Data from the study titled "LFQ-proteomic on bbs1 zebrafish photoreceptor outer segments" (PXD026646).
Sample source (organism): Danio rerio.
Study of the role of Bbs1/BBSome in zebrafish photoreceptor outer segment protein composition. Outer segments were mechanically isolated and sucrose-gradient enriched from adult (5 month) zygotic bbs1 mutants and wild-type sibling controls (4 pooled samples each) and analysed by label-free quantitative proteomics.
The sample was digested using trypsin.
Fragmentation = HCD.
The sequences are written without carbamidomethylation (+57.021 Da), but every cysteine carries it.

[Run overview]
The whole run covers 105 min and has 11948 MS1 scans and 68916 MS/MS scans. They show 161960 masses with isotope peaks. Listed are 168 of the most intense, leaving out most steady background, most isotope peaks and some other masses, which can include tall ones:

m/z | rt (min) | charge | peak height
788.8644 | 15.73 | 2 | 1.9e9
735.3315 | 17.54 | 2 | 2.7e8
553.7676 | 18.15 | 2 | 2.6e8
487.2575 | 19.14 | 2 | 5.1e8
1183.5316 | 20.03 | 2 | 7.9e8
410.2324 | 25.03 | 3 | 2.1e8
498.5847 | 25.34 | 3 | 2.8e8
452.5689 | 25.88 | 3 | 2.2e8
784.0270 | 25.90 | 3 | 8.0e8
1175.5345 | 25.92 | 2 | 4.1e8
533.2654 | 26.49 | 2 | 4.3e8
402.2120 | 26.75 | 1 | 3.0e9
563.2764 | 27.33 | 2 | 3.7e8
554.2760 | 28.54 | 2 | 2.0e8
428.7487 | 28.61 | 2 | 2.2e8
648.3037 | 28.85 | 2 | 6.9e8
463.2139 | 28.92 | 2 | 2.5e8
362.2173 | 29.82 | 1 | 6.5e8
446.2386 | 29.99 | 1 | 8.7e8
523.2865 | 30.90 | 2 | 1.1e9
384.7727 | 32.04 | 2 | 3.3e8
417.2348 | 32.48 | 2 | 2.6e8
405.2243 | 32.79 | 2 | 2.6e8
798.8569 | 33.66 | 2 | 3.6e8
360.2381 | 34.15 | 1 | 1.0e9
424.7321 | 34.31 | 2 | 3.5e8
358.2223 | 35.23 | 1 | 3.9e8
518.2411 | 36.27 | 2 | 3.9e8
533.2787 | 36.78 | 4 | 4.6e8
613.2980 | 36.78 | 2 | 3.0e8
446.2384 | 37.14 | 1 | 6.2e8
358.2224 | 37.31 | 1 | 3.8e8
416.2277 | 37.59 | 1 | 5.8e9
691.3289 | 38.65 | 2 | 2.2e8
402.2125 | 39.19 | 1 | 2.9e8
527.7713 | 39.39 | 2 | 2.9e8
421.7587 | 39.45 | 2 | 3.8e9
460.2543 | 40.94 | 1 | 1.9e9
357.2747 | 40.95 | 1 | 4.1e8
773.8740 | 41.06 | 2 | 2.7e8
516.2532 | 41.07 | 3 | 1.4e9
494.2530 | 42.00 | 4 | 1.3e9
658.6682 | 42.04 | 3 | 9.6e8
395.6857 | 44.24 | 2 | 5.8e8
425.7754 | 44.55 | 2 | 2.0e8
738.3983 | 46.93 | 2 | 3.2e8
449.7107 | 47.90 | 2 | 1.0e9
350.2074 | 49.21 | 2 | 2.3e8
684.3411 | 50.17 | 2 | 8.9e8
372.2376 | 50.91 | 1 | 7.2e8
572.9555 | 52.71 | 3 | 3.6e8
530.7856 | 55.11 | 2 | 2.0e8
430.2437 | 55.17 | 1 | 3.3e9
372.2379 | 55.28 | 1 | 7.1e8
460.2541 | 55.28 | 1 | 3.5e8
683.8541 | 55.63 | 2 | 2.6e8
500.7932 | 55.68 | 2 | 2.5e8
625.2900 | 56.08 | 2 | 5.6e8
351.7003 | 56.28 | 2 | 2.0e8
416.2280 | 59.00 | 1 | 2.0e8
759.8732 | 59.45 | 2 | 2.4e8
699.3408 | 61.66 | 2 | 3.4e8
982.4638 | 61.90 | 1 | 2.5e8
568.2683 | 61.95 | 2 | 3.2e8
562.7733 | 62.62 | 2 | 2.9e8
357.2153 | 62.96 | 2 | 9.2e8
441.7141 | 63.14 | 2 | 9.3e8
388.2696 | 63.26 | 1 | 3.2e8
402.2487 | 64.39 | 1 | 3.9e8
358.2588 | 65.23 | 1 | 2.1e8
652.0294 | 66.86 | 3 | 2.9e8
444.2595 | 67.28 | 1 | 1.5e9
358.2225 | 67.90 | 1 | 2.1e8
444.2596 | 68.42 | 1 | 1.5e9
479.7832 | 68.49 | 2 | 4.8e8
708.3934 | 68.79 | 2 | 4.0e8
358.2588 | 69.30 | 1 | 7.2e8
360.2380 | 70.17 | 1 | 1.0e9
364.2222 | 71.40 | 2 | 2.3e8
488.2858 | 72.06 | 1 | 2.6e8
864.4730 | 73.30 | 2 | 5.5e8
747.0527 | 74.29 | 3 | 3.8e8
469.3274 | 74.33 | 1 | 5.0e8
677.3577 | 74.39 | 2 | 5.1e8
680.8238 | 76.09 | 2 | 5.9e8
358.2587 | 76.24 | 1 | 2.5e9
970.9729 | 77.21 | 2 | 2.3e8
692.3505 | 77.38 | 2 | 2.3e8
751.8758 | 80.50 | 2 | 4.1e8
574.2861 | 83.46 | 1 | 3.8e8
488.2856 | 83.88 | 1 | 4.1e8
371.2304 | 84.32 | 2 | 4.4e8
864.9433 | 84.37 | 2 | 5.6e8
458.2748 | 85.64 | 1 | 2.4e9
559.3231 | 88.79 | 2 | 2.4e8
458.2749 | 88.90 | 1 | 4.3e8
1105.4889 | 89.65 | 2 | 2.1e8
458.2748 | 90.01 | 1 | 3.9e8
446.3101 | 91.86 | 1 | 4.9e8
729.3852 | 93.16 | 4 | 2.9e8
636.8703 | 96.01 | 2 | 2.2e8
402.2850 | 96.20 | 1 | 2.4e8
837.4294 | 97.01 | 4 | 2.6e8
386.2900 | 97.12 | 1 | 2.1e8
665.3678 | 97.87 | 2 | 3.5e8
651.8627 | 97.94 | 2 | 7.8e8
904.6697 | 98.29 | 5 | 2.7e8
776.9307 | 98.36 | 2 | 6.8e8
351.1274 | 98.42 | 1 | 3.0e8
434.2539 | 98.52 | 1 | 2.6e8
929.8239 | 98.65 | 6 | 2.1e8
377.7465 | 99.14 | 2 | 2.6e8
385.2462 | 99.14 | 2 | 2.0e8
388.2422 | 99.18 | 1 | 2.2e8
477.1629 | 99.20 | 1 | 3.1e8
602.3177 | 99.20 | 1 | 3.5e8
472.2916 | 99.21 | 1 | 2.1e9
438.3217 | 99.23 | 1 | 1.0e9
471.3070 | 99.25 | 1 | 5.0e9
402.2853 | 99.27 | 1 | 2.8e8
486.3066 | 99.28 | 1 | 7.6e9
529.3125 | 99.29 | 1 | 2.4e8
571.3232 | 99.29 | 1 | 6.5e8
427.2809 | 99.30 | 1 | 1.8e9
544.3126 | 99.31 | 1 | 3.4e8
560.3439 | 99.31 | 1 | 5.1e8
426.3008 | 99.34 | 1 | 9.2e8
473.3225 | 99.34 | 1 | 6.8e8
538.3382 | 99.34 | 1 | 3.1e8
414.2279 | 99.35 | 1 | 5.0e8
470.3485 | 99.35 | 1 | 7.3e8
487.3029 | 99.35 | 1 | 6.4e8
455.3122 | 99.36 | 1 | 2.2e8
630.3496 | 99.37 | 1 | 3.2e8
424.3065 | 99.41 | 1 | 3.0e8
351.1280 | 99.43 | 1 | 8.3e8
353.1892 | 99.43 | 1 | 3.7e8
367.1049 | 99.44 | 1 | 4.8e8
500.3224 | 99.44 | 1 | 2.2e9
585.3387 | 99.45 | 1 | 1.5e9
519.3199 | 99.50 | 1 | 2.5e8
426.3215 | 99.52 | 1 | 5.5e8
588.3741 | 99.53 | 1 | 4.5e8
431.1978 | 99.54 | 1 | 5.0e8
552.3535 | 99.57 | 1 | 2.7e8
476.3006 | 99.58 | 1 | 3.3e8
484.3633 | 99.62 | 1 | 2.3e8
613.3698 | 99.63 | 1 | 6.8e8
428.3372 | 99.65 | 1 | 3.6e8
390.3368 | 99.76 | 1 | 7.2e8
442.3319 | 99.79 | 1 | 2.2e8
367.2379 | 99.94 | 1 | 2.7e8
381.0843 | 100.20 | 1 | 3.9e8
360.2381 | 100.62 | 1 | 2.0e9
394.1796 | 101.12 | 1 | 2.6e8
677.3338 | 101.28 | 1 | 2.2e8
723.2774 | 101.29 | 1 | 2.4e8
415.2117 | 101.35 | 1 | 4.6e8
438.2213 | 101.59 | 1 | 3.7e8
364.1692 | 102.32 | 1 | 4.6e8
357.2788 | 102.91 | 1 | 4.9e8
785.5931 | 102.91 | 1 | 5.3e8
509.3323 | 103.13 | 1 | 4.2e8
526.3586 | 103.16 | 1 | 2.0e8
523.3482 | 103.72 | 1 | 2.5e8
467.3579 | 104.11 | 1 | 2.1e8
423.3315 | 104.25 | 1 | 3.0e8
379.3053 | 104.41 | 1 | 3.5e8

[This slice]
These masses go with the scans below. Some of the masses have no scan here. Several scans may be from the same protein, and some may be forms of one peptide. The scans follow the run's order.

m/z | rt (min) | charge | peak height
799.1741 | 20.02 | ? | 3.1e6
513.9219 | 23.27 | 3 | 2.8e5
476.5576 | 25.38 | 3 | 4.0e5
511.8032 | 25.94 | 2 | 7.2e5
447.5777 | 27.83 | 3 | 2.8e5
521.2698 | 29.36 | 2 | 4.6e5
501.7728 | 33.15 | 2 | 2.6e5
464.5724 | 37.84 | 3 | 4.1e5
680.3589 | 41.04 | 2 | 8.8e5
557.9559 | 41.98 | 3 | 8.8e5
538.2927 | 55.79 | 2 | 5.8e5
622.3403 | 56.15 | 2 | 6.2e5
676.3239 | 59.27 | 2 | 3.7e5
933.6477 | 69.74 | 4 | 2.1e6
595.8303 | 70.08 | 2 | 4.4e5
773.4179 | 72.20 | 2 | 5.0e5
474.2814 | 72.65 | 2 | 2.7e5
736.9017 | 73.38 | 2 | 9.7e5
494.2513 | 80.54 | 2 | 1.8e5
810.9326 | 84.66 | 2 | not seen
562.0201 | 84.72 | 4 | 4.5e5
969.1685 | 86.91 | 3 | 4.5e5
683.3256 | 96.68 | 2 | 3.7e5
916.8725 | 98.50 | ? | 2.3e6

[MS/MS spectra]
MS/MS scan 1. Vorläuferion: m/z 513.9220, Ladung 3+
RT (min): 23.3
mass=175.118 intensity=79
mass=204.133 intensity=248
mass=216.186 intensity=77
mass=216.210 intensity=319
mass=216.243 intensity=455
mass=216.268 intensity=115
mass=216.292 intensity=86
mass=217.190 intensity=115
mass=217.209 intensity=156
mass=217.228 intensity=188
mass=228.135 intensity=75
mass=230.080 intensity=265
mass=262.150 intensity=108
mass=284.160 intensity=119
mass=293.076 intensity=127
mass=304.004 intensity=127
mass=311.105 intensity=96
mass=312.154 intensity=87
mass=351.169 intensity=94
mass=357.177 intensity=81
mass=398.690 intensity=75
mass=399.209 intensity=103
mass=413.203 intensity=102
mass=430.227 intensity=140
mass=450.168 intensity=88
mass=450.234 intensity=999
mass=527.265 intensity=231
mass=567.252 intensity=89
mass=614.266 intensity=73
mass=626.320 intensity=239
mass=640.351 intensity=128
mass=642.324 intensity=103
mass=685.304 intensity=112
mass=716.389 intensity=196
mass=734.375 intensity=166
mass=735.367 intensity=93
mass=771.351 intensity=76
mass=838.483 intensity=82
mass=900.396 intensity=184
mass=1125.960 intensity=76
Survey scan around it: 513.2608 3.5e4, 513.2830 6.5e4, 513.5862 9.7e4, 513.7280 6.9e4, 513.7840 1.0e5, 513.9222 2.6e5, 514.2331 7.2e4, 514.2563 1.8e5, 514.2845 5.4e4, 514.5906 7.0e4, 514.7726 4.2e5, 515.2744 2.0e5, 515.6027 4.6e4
Possible identities:
1. QREVEEEIQSHR | highly likely
Peak annotations: y1 175.118, y3 399.209, y4 527.265, y5 640.351, b5 642.324, b6 771.351, b7 900.396

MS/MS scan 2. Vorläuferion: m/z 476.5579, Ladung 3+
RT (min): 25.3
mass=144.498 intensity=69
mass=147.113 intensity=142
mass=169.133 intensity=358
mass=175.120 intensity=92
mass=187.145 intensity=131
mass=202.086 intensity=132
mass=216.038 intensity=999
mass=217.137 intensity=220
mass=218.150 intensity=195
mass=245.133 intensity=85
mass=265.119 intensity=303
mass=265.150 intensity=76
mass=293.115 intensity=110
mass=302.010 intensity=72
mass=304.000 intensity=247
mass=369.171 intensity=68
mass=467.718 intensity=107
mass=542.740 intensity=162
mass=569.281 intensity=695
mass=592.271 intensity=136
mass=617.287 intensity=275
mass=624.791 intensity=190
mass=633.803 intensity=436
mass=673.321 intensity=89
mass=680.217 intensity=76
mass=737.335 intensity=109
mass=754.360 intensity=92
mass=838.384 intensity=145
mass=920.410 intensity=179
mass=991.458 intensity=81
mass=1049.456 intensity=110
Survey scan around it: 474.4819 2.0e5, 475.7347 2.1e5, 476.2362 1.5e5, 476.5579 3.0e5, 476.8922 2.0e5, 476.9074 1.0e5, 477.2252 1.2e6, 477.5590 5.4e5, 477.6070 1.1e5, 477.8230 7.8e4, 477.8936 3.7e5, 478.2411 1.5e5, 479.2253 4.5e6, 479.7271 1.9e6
Possible identities:
1. LMVNSEHPESER | highly likely
Peak annotations: y1 175.120, a2 217.137, b2 245.133, y6-NH3++ 369.171, y9++ 542.740, y10++ 592.271, y5 617.287, y6-NH3 737.335, y6 754.360

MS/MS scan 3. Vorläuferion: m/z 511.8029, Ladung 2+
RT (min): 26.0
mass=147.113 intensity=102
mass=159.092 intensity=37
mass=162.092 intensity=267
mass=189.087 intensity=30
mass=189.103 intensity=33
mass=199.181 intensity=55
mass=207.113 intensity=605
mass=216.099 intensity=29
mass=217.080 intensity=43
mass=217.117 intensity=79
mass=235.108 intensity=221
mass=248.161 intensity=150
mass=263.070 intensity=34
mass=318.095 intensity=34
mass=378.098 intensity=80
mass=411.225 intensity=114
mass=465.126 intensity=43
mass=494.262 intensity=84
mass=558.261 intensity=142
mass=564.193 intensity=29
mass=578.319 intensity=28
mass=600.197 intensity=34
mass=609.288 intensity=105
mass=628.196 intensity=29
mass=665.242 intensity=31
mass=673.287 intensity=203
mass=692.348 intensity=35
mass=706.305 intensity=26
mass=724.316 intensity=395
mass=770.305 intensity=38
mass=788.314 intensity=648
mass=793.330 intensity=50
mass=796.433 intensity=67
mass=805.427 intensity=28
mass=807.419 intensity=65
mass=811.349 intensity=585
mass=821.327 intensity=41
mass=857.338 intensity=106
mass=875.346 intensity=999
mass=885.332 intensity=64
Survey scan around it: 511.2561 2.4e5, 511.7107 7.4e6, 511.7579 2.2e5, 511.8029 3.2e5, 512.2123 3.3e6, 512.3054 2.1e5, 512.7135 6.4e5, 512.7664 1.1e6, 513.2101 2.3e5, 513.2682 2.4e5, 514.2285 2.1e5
Possible identities: unassigned
Several fragments fit a peptide of similar m/z: FSDDM[Oxidation]YTK (2+), giving y1 147.113, b2 235.108, y2 248.161, y3 411.225, y4 558.261, y5 673.287, y6 788.314, y7 875.346

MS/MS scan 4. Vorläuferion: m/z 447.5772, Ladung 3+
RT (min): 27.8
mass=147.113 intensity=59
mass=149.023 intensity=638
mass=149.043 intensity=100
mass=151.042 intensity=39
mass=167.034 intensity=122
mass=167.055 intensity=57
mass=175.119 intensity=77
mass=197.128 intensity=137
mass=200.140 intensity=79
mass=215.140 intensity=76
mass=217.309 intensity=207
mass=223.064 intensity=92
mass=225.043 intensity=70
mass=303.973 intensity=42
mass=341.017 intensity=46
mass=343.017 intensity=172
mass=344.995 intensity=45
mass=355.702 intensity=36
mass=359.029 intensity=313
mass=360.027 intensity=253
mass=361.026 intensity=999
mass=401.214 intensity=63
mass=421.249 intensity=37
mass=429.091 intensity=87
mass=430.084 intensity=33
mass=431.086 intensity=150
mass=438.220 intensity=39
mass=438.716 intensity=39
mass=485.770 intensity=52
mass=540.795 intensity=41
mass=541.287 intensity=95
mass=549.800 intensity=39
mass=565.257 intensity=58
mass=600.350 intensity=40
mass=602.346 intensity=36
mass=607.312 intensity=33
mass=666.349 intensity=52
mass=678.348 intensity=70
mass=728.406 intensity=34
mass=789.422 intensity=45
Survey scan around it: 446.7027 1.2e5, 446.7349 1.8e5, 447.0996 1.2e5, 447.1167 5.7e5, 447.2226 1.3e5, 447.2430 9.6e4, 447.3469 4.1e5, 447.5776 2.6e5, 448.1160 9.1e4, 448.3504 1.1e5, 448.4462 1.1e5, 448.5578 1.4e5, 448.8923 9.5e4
Possible identities:
1. EIQELQAKPER | highly likely
Peak annotations: y1 175.119, a2 215.140, y6-H2O++ 355.702, y3 401.214, y7++ 421.249, y8++ 485.770, y9-H2O++ 540.795, y9-NH3++ 541.287, y9++ 549.800, y5 600.350, y6 728.406

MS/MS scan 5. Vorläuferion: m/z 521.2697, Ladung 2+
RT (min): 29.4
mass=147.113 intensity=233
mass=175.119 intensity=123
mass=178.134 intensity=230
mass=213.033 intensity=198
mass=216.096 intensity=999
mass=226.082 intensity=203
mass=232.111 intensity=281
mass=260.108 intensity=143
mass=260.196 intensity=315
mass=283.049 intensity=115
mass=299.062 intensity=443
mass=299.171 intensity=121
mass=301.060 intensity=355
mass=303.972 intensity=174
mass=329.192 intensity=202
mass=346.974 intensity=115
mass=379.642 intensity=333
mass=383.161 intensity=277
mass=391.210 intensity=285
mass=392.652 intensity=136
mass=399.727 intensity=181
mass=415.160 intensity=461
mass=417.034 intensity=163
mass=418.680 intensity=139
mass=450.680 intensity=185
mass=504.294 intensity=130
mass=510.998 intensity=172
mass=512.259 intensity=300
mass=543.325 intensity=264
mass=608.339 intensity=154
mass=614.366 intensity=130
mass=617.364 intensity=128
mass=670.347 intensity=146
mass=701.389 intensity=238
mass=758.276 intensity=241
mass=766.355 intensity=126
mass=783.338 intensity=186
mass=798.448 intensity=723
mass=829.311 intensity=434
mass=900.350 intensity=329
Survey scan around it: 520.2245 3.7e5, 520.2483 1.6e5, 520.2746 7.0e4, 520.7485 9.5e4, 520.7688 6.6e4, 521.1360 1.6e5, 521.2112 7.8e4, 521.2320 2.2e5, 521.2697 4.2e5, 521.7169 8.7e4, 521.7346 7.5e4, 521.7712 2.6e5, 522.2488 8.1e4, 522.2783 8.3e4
Possible identities:
1. QDPSATLPGR | almost certain
Peak annotations: y1 175.119, a2 216.096, b2-H2O 226.082, y6-NH3++ 299.171, y3 329.192, y8-NH3++ 391.210, y8++ 399.727, prec-H2O++ 512.259, y5 543.325, y6 614.366, y7 701.389, y8 798.448

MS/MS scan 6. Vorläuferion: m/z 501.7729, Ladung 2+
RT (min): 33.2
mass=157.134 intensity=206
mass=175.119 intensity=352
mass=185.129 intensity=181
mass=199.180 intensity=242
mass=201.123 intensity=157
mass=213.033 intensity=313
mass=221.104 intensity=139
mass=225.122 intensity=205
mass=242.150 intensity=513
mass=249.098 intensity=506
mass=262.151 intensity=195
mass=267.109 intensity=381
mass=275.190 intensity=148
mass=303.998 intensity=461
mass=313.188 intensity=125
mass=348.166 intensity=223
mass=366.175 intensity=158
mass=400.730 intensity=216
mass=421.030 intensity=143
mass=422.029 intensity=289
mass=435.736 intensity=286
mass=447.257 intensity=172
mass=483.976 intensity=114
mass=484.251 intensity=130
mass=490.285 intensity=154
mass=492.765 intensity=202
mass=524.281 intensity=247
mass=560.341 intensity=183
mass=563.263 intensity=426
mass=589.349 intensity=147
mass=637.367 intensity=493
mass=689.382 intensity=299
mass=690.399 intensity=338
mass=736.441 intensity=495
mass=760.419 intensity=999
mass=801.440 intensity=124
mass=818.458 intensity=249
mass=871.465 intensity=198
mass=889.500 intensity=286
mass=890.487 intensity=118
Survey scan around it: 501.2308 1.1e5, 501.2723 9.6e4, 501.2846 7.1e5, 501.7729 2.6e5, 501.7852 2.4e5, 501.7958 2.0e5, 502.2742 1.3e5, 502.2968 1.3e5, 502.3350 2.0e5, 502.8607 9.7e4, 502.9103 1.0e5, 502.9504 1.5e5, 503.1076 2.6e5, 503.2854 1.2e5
Possible identities:
1. EHVLSVYR | almost certain
Peak annotations: y1 175.119, b2-H2O 249.098, b2 267.109, b3-H2O 348.166, b3 366.175, prec-H2O++ 492.765, y4 524.281, y5 637.367, y6 736.441

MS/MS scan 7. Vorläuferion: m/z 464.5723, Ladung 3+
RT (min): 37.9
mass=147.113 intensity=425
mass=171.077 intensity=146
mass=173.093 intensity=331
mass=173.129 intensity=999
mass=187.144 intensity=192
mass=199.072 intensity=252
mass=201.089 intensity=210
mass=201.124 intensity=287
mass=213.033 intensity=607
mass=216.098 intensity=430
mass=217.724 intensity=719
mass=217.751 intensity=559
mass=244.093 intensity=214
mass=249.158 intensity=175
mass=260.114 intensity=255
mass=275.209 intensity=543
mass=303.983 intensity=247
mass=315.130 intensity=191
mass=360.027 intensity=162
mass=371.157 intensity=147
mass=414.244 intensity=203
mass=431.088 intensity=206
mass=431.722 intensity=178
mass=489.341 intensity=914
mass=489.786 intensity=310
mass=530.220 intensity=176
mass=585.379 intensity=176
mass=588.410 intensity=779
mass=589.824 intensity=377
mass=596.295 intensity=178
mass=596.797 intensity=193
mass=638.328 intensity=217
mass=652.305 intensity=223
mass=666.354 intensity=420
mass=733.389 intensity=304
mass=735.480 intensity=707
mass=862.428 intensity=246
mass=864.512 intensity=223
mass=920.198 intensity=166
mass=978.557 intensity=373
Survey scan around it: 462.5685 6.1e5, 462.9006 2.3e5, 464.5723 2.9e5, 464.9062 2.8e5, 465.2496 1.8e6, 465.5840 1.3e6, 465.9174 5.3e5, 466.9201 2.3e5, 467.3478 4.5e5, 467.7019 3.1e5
Possible identities:
1. TVESIEDTVRDK | more likely than not
Peak annotations: y1 147.113, a2 173.129, b2 201.124, y7++ 431.722, y10++ 596.295, y10++ 13C 596.797, y6 733.389, y7 862.428
Likely interfering peptide: TNAENEFVTIKK (3+), giving b2 216.098, y2 275.209, y4 489.341, b5 530.220, y5 588.410, y6 735.480

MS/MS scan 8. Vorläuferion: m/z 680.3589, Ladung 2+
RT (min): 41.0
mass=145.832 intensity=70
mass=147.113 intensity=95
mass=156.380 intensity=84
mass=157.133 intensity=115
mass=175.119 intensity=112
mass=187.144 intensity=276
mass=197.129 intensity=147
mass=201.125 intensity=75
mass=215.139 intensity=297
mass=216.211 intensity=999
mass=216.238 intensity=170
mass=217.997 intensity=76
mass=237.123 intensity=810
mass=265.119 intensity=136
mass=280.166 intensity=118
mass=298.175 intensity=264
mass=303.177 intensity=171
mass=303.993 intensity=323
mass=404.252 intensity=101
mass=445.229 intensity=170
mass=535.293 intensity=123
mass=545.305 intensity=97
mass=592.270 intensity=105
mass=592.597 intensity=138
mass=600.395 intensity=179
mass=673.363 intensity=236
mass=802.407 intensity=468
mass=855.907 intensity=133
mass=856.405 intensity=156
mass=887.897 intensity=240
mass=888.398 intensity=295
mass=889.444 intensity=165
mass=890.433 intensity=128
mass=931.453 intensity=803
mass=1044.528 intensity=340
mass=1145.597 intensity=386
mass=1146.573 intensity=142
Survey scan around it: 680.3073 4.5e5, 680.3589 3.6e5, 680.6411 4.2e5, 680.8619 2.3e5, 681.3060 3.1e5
Possible identities:
1. LTTLEEQEIQR | almost certain
Peak annotations: y1 175.119, a2 187.144, b2-H2O 197.129, b2 215.139, b3-H2O 298.175, y2 303.177, TTLE internal 445.229, y4 545.305, y5 673.363, y6 802.407, y7 931.453, y8 1044.528, y9 1145.597

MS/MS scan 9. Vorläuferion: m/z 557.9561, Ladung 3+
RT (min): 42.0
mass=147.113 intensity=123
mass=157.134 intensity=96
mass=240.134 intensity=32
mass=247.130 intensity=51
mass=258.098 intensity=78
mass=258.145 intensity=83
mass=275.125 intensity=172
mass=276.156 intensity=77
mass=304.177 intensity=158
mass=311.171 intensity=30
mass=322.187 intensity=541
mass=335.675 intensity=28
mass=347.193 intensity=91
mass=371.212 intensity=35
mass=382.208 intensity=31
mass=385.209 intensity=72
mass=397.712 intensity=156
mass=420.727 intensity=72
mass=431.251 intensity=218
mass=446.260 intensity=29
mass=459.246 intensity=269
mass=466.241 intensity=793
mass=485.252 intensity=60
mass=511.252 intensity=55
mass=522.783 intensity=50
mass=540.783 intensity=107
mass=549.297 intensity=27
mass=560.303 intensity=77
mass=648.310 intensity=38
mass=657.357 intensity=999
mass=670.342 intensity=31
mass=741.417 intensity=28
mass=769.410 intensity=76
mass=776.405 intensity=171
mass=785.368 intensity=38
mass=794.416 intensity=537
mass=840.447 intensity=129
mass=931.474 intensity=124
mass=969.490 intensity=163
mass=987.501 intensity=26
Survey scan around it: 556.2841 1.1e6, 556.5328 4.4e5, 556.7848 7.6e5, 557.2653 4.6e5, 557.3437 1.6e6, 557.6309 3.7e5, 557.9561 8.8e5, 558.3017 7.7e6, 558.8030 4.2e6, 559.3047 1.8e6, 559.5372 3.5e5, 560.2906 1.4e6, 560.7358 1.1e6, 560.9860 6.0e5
Possible identities:
1. EGVIQEIAEGDQKQK | less likely
Peak annotations: y1 147.113, a3 258.145, a7 741.417, b7 769.410, b8 840.447, b9 969.490

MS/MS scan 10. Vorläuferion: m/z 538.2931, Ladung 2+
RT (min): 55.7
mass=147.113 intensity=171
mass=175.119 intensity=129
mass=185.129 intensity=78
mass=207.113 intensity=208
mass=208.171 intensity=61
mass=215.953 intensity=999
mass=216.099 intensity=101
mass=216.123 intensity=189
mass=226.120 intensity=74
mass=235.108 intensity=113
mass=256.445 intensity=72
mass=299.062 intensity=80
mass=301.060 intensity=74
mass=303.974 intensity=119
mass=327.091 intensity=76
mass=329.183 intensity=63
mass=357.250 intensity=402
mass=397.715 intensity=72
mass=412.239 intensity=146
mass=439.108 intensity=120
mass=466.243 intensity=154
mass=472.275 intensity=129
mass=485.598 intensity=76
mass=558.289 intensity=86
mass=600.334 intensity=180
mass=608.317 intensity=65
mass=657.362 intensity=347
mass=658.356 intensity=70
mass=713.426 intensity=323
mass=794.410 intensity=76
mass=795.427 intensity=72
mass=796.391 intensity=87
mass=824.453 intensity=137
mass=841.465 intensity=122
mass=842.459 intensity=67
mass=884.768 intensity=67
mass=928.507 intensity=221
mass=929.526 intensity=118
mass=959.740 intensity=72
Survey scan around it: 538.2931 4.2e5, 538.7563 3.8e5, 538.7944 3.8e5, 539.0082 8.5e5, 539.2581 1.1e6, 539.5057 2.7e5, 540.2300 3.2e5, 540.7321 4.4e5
Possible identities:
1. FSQLQDPLK | almost certain
Peak annotations: y1 147.113, a2 207.113, b2 235.108, SQL internal 329.183, y3 357.250, y7-H2O++ 412.239, y4 472.275, y5 600.334, y6 713.426, y7-NH3 824.453, y7 841.465, y8 928.507

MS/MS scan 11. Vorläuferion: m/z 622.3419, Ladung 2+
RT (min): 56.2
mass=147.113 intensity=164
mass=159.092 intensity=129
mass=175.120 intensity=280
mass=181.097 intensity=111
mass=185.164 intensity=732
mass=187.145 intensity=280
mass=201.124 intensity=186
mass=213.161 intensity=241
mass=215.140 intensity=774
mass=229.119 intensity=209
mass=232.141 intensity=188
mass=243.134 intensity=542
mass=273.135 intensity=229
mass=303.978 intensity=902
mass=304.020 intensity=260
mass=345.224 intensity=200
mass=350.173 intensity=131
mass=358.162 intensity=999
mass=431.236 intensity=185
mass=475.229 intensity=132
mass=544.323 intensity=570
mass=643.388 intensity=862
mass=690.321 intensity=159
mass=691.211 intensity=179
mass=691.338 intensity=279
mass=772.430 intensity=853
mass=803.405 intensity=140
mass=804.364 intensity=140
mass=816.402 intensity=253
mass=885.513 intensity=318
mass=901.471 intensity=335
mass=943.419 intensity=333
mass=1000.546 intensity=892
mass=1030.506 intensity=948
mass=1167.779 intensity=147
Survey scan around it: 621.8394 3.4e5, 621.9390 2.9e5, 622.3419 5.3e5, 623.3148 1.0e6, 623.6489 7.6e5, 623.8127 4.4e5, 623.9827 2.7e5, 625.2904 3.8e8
Possible identities:
1. LEDLEVIQQR at M+1 | almost certain
Peak annotations: y1 175.120, VI-CO internal 185.164, DL-CO internal 201.124, VI internal 213.161, a2 215.140, DL internal 229.119, b2 243.134, b3 358.162, y3 431.236, y4 544.323, y5 643.388, y6 772.430, y7 885.513, y8 1000.546

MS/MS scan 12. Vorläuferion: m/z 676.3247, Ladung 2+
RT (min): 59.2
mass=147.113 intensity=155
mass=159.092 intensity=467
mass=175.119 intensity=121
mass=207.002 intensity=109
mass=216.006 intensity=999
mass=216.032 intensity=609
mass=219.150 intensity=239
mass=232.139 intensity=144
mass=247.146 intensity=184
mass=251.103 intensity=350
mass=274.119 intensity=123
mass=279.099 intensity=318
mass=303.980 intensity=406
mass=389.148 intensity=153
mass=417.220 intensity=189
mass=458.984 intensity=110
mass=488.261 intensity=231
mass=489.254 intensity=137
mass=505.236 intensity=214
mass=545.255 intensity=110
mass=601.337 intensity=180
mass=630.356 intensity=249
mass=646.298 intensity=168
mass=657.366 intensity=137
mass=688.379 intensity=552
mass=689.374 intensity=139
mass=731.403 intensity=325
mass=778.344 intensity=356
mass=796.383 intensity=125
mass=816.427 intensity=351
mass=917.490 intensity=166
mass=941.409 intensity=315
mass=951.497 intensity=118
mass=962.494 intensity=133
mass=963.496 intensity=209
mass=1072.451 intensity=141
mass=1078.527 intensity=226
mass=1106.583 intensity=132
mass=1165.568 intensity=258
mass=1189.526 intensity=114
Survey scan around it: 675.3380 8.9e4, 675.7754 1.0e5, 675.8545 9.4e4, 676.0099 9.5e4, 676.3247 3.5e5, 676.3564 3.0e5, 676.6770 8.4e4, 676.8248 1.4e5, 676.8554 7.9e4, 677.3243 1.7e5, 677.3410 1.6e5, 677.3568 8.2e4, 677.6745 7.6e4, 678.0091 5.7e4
Possible identities:
1. WSDFQSLANQR | almost certain
Peak annotations: immonium W 159.092, y1 175.119, b2 274.119, b3 389.148, y3 417.220, y4 488.261, y5 601.337, y6 688.379, y7 816.427, y8 963.496, y9 1078.527, y10 1165.568
Likely interfering peptide: DYMYSWGSEGR (2+), giving y2 232.139, b2 279.099, y5 505.236, y7 778.344, y8 941.409, y9 1072.451

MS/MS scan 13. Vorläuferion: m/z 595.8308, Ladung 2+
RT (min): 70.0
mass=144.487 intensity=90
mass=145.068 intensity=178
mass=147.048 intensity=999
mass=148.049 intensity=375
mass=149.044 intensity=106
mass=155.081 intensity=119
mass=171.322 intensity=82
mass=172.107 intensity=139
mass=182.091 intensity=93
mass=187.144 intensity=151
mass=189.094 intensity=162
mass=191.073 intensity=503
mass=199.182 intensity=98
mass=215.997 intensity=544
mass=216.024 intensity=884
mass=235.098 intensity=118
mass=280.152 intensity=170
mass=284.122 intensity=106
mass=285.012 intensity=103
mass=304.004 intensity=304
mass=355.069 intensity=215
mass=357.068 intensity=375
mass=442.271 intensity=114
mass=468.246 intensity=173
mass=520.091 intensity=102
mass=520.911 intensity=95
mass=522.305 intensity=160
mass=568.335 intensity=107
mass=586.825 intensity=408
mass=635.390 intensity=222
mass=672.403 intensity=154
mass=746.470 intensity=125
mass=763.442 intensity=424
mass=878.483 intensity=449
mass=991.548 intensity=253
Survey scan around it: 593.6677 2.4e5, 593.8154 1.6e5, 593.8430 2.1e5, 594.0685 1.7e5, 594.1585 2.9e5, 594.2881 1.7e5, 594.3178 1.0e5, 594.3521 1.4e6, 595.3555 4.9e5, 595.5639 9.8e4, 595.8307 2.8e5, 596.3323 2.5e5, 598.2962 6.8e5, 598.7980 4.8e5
Possible identities:
1. QALDGALALYR | almost certain
Peak annotations: a2 172.107, b2-H2O 182.091, y4 522.305, prec-H2O++ 586.825, y5 635.390, y7 763.442, y8 878.483, y9 991.548

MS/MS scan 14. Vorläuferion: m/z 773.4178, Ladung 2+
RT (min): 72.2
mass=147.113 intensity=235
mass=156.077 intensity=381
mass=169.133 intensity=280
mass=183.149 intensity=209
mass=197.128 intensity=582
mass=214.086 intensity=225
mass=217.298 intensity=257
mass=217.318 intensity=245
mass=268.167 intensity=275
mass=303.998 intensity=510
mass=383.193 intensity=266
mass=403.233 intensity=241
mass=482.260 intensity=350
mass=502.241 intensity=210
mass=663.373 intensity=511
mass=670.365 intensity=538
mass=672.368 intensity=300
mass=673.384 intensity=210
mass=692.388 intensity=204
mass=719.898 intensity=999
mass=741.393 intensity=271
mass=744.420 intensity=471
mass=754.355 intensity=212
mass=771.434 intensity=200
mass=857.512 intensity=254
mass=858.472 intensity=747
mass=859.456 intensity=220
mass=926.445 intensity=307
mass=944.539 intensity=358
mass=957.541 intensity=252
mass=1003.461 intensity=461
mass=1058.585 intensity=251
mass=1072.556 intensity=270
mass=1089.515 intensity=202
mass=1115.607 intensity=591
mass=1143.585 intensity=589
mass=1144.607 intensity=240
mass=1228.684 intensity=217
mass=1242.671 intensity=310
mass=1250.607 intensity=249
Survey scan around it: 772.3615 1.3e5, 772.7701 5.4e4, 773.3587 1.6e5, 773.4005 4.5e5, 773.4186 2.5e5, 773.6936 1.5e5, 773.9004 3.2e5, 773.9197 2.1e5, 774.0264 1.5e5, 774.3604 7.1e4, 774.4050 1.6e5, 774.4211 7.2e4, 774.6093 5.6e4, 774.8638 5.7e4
Possible identities:
1. YGPLGNSIAGGEALVK | almost certain
Peak annotations: y1 147.113, GPL internal 268.167, y14++ 663.373, y7 673.384, y8 744.420, y9 857.512, y10 944.539, y11 1058.585, y12 1115.607, y13 1228.684

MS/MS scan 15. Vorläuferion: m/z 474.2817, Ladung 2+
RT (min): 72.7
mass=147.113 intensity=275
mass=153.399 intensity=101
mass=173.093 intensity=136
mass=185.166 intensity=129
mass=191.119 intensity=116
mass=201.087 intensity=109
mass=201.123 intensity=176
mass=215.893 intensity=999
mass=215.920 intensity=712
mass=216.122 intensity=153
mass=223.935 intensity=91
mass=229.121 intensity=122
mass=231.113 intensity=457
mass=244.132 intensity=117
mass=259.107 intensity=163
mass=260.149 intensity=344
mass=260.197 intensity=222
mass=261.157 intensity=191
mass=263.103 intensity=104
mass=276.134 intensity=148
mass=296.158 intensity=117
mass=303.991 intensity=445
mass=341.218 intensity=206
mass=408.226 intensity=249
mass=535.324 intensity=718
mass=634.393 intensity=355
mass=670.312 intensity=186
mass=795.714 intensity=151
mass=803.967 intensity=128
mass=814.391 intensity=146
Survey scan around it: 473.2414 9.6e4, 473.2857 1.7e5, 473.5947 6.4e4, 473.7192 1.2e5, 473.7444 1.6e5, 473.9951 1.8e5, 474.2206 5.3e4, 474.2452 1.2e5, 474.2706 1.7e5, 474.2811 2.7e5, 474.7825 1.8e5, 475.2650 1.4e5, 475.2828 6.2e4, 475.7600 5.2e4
Possible identities:
1. EALVFQLK | highly likely
Peak annotations: y1 147.113, a2 173.093, b2 201.087, y2 260.197, b3-H2O 296.158, y4 535.324, y5 634.393

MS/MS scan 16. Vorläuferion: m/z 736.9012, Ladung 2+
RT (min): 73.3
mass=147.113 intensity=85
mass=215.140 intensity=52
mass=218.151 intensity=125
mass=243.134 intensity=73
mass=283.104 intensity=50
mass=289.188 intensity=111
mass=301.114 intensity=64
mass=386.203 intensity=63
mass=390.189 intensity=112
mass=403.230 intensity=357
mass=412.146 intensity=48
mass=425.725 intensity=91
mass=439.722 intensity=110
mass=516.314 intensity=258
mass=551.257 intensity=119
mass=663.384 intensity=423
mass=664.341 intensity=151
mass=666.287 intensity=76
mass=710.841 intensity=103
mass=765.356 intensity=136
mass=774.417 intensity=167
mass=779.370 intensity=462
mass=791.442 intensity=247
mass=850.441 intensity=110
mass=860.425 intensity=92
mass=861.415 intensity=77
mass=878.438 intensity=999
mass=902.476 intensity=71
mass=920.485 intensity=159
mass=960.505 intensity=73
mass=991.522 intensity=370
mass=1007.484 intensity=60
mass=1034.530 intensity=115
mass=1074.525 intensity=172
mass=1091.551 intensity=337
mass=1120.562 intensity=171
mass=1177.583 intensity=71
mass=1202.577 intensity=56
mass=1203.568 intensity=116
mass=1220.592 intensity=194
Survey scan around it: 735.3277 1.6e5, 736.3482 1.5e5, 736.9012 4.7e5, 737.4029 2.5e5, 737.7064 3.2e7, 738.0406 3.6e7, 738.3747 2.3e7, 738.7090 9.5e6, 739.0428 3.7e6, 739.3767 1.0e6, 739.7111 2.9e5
Possible identities:
1. SLQALGEVISAEQK | about even
Peak annotations: y1 147.113, y3-H2O 386.203, y9 960.505
Likely interfering peptide: LGEHNIDVLEGNEQFINAAK (3+), giving y2 218.151, y3 289.188, y4 403.230, y5 516.314, b5 551.257, y6 663.384, b6 664.341, b7 779.370, y7 791.442, b8 878.438, y8 920.485, b9 991.522, y9 1034.530, y10 1091.551, b10 1120.562, b11 1177.583, y11 1220.592

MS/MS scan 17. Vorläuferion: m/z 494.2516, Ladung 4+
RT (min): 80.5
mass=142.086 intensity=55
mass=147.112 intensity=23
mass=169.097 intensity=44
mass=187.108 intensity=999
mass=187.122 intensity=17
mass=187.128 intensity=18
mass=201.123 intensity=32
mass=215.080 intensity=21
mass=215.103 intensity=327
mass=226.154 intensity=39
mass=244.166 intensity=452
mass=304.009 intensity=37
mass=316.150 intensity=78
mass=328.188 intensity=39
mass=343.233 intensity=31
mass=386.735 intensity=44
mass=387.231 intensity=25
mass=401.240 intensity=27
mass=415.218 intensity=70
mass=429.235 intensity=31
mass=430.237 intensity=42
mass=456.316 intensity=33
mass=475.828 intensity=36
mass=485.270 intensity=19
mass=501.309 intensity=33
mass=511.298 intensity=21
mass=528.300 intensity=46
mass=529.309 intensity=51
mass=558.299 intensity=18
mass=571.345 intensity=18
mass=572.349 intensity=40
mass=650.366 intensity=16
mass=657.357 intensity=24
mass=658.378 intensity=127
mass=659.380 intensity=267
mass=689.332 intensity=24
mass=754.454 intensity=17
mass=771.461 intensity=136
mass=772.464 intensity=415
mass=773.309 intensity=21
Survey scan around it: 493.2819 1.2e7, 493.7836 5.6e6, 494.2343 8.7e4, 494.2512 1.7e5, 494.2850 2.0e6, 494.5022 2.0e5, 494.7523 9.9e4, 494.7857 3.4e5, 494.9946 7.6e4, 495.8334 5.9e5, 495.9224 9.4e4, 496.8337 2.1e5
Possible identities: no reliable match

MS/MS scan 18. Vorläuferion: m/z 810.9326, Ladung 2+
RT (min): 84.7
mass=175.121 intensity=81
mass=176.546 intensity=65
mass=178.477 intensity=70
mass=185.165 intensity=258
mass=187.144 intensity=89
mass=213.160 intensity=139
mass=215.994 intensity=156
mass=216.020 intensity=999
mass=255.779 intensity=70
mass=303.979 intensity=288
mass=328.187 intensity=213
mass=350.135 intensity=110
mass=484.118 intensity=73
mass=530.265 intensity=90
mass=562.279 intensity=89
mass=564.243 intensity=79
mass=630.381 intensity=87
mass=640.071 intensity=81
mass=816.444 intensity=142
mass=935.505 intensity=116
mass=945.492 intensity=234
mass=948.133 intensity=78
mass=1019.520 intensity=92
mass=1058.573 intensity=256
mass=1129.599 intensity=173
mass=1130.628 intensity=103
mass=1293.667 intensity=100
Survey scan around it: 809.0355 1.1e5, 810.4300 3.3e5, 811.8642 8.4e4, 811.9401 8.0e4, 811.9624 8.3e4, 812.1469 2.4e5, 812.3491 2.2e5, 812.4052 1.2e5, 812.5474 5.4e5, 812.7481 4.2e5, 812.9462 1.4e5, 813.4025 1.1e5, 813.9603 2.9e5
Possible identities:
1. VLDYAIEADQLIEK at M+1 | almost certain
Peak annotations: a2 185.165, b2 213.160, b3 328.187, DYA internal 350.135, b5 562.279, y5 630.381, y7 816.444, y8 945.492, y9 1058.573, y10 1129.599

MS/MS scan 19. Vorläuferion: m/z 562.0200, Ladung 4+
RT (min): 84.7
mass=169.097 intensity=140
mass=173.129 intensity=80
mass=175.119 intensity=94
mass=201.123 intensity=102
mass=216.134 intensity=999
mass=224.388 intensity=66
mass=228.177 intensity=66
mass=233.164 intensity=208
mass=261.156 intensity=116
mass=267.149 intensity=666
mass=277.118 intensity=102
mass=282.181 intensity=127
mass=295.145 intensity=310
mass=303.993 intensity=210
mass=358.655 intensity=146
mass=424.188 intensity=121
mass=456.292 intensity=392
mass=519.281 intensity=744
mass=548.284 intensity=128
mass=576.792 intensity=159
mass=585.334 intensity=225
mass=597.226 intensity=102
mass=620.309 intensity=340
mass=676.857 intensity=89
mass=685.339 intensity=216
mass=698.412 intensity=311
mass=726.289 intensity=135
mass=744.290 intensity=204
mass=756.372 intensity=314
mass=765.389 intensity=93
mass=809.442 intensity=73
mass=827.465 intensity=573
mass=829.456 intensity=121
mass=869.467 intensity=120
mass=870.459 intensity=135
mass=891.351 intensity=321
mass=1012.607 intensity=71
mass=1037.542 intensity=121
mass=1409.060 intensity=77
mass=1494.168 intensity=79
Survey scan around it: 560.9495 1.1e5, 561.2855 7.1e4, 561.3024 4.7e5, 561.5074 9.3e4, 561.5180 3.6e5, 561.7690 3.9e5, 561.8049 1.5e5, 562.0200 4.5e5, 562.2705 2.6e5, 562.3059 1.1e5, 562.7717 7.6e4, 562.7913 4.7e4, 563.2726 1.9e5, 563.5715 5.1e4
Possible identities:
1. DQHDTFFISDPALAHEFPR at M+2 | almost certain
Peak annotations: y1 175.119, PAL internal 282.181, y9++ 519.281, y4 548.284, y10++ 576.792, b5 597.226, y11++ 620.309, y12++ 676.857, y5 685.339, b6-H2O 726.289, b6 744.290, y6 756.372, y7 869.467, b7 891.351, y9 1037.542

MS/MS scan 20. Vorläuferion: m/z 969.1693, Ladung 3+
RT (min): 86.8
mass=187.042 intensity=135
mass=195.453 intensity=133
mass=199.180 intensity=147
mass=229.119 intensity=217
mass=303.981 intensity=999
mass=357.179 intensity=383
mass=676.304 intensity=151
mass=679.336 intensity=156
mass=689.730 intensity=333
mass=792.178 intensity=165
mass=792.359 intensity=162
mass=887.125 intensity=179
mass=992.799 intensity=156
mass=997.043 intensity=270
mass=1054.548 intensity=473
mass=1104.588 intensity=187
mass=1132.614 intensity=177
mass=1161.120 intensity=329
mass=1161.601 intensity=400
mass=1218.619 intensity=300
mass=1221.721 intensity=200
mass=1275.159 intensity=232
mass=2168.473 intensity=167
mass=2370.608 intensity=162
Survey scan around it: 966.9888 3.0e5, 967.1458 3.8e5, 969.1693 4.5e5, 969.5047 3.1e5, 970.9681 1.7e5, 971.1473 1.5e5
Possible identities:
1. VEQLDGGVDSQDVSAALGVDHQLVVGAVK | highly likely
Peak annotations: b2 229.119, b3 357.179, y20++ 997.043, y21++ 1054.548, y23++ 1132.614, y24++ 1161.120, y25++ 1218.619, y26++ 1275.159

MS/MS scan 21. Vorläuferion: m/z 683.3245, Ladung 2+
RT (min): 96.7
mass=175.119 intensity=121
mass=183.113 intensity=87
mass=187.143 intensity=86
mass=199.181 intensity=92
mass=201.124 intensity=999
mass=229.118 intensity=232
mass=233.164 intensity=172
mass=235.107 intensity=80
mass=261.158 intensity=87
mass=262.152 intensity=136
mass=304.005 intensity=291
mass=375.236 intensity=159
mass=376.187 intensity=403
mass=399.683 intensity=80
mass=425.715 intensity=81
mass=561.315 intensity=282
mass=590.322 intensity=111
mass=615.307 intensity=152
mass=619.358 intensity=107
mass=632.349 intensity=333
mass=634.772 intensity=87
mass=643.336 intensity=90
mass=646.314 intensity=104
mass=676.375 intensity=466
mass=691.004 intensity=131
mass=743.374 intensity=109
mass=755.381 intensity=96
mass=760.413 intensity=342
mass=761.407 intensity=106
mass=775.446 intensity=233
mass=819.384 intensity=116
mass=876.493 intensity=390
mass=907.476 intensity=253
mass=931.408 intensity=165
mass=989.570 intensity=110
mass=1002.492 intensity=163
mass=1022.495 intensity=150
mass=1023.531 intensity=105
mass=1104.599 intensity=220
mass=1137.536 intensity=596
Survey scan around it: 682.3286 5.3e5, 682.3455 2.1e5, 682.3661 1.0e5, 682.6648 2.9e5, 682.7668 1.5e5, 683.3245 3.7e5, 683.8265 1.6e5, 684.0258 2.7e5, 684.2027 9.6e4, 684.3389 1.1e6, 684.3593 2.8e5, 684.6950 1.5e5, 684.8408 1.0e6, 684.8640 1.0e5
Possible identities:
1. DLDDFQAWLSR | almost certain
Peak annotations: y1 175.119, a2 201.124, b2 229.118, y2 262.152, y3 375.236, y4 561.315, y5 632.349, y6-NH3 743.374, y6 760.413, y7 907.476, y8 1022.495, y9 1137.536

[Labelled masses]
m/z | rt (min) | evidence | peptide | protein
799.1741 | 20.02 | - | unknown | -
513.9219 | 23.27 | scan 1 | QREVEEEIQSHR | sptbn2
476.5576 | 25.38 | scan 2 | LMVNSEHPESER | sptbn2
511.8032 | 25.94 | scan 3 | unknown | -
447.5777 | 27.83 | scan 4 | EIQELQAKPER | afdna
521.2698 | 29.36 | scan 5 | QDPSATLPGR | sptbn2
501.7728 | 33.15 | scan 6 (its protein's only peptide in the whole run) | EHVLSVYR | LYR motif-containing protein 4 (A0A2R8Q8D7) (rests on one peptide)
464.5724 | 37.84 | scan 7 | TVESIEDTVRDK (uncertain) | farsa, if the peptide is right
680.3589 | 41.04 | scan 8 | LTTLEEQEIQR | sptbn2
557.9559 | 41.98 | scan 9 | EGVIQEIAEGDQKQK (only a guess) | afdna, if the peptide is right
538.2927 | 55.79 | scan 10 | FSQLQDPLK | sptbn2
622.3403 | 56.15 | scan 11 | LEDLEVIQQR at M+1 | sptbn2
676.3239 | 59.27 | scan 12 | WSDFQSLANQR | sptbn2
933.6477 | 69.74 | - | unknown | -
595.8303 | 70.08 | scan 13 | QALDGALALYR | sptbn2
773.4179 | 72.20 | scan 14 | YGPLGNSIAGGEALVK | sptbn2
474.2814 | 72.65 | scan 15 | EALVFQLK | afdna
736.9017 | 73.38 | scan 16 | SLQALGEVISAEQK (uncertain) | farsa, if the peptide is right
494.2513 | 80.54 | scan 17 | unknown | -
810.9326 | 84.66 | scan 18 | VLDYAIEADQLIEK at M+1 | sptbn2
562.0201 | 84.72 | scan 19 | DQHDTFFISDPALAHEFPR at M+2 | farsa
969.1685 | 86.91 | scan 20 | VEQLDGGVDSQDVSAALGVDHQLVVGAVK | farsa
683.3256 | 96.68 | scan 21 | DLDDFQAWLSR | sptbn2
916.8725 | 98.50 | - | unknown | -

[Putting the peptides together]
- Scans 1, 2, 5, 8, 10, 11, 12, 13, 14, 18 and 21: 11 peptides of Spectrin beta chain (sptbn2, A0AB32TRJ9). These scans cover residues 296-309, 694-709, 789-800, 846-856, 884-893, 940-950, 1073-1083, 1470-1478, 1664-1675, 2087-2097 and 2218-2227 of its 2398 residues.
- Scans 4 and 15: 2 peptides of Afadin isoform X13 (afdna, A0AC58I673). These scans cover residues 329-336 and 1548-1558 of its 1931 residues. Scan 9 may belong here too.
- Scans 19 and 20: 2 peptides of Phenylalanine--tRNA ligase alpha subunit (farsa, Q1JPX3). These scans cover residues 14-42 and 272-290 of its 497 residues. Scans 7 and 16 may belong here too.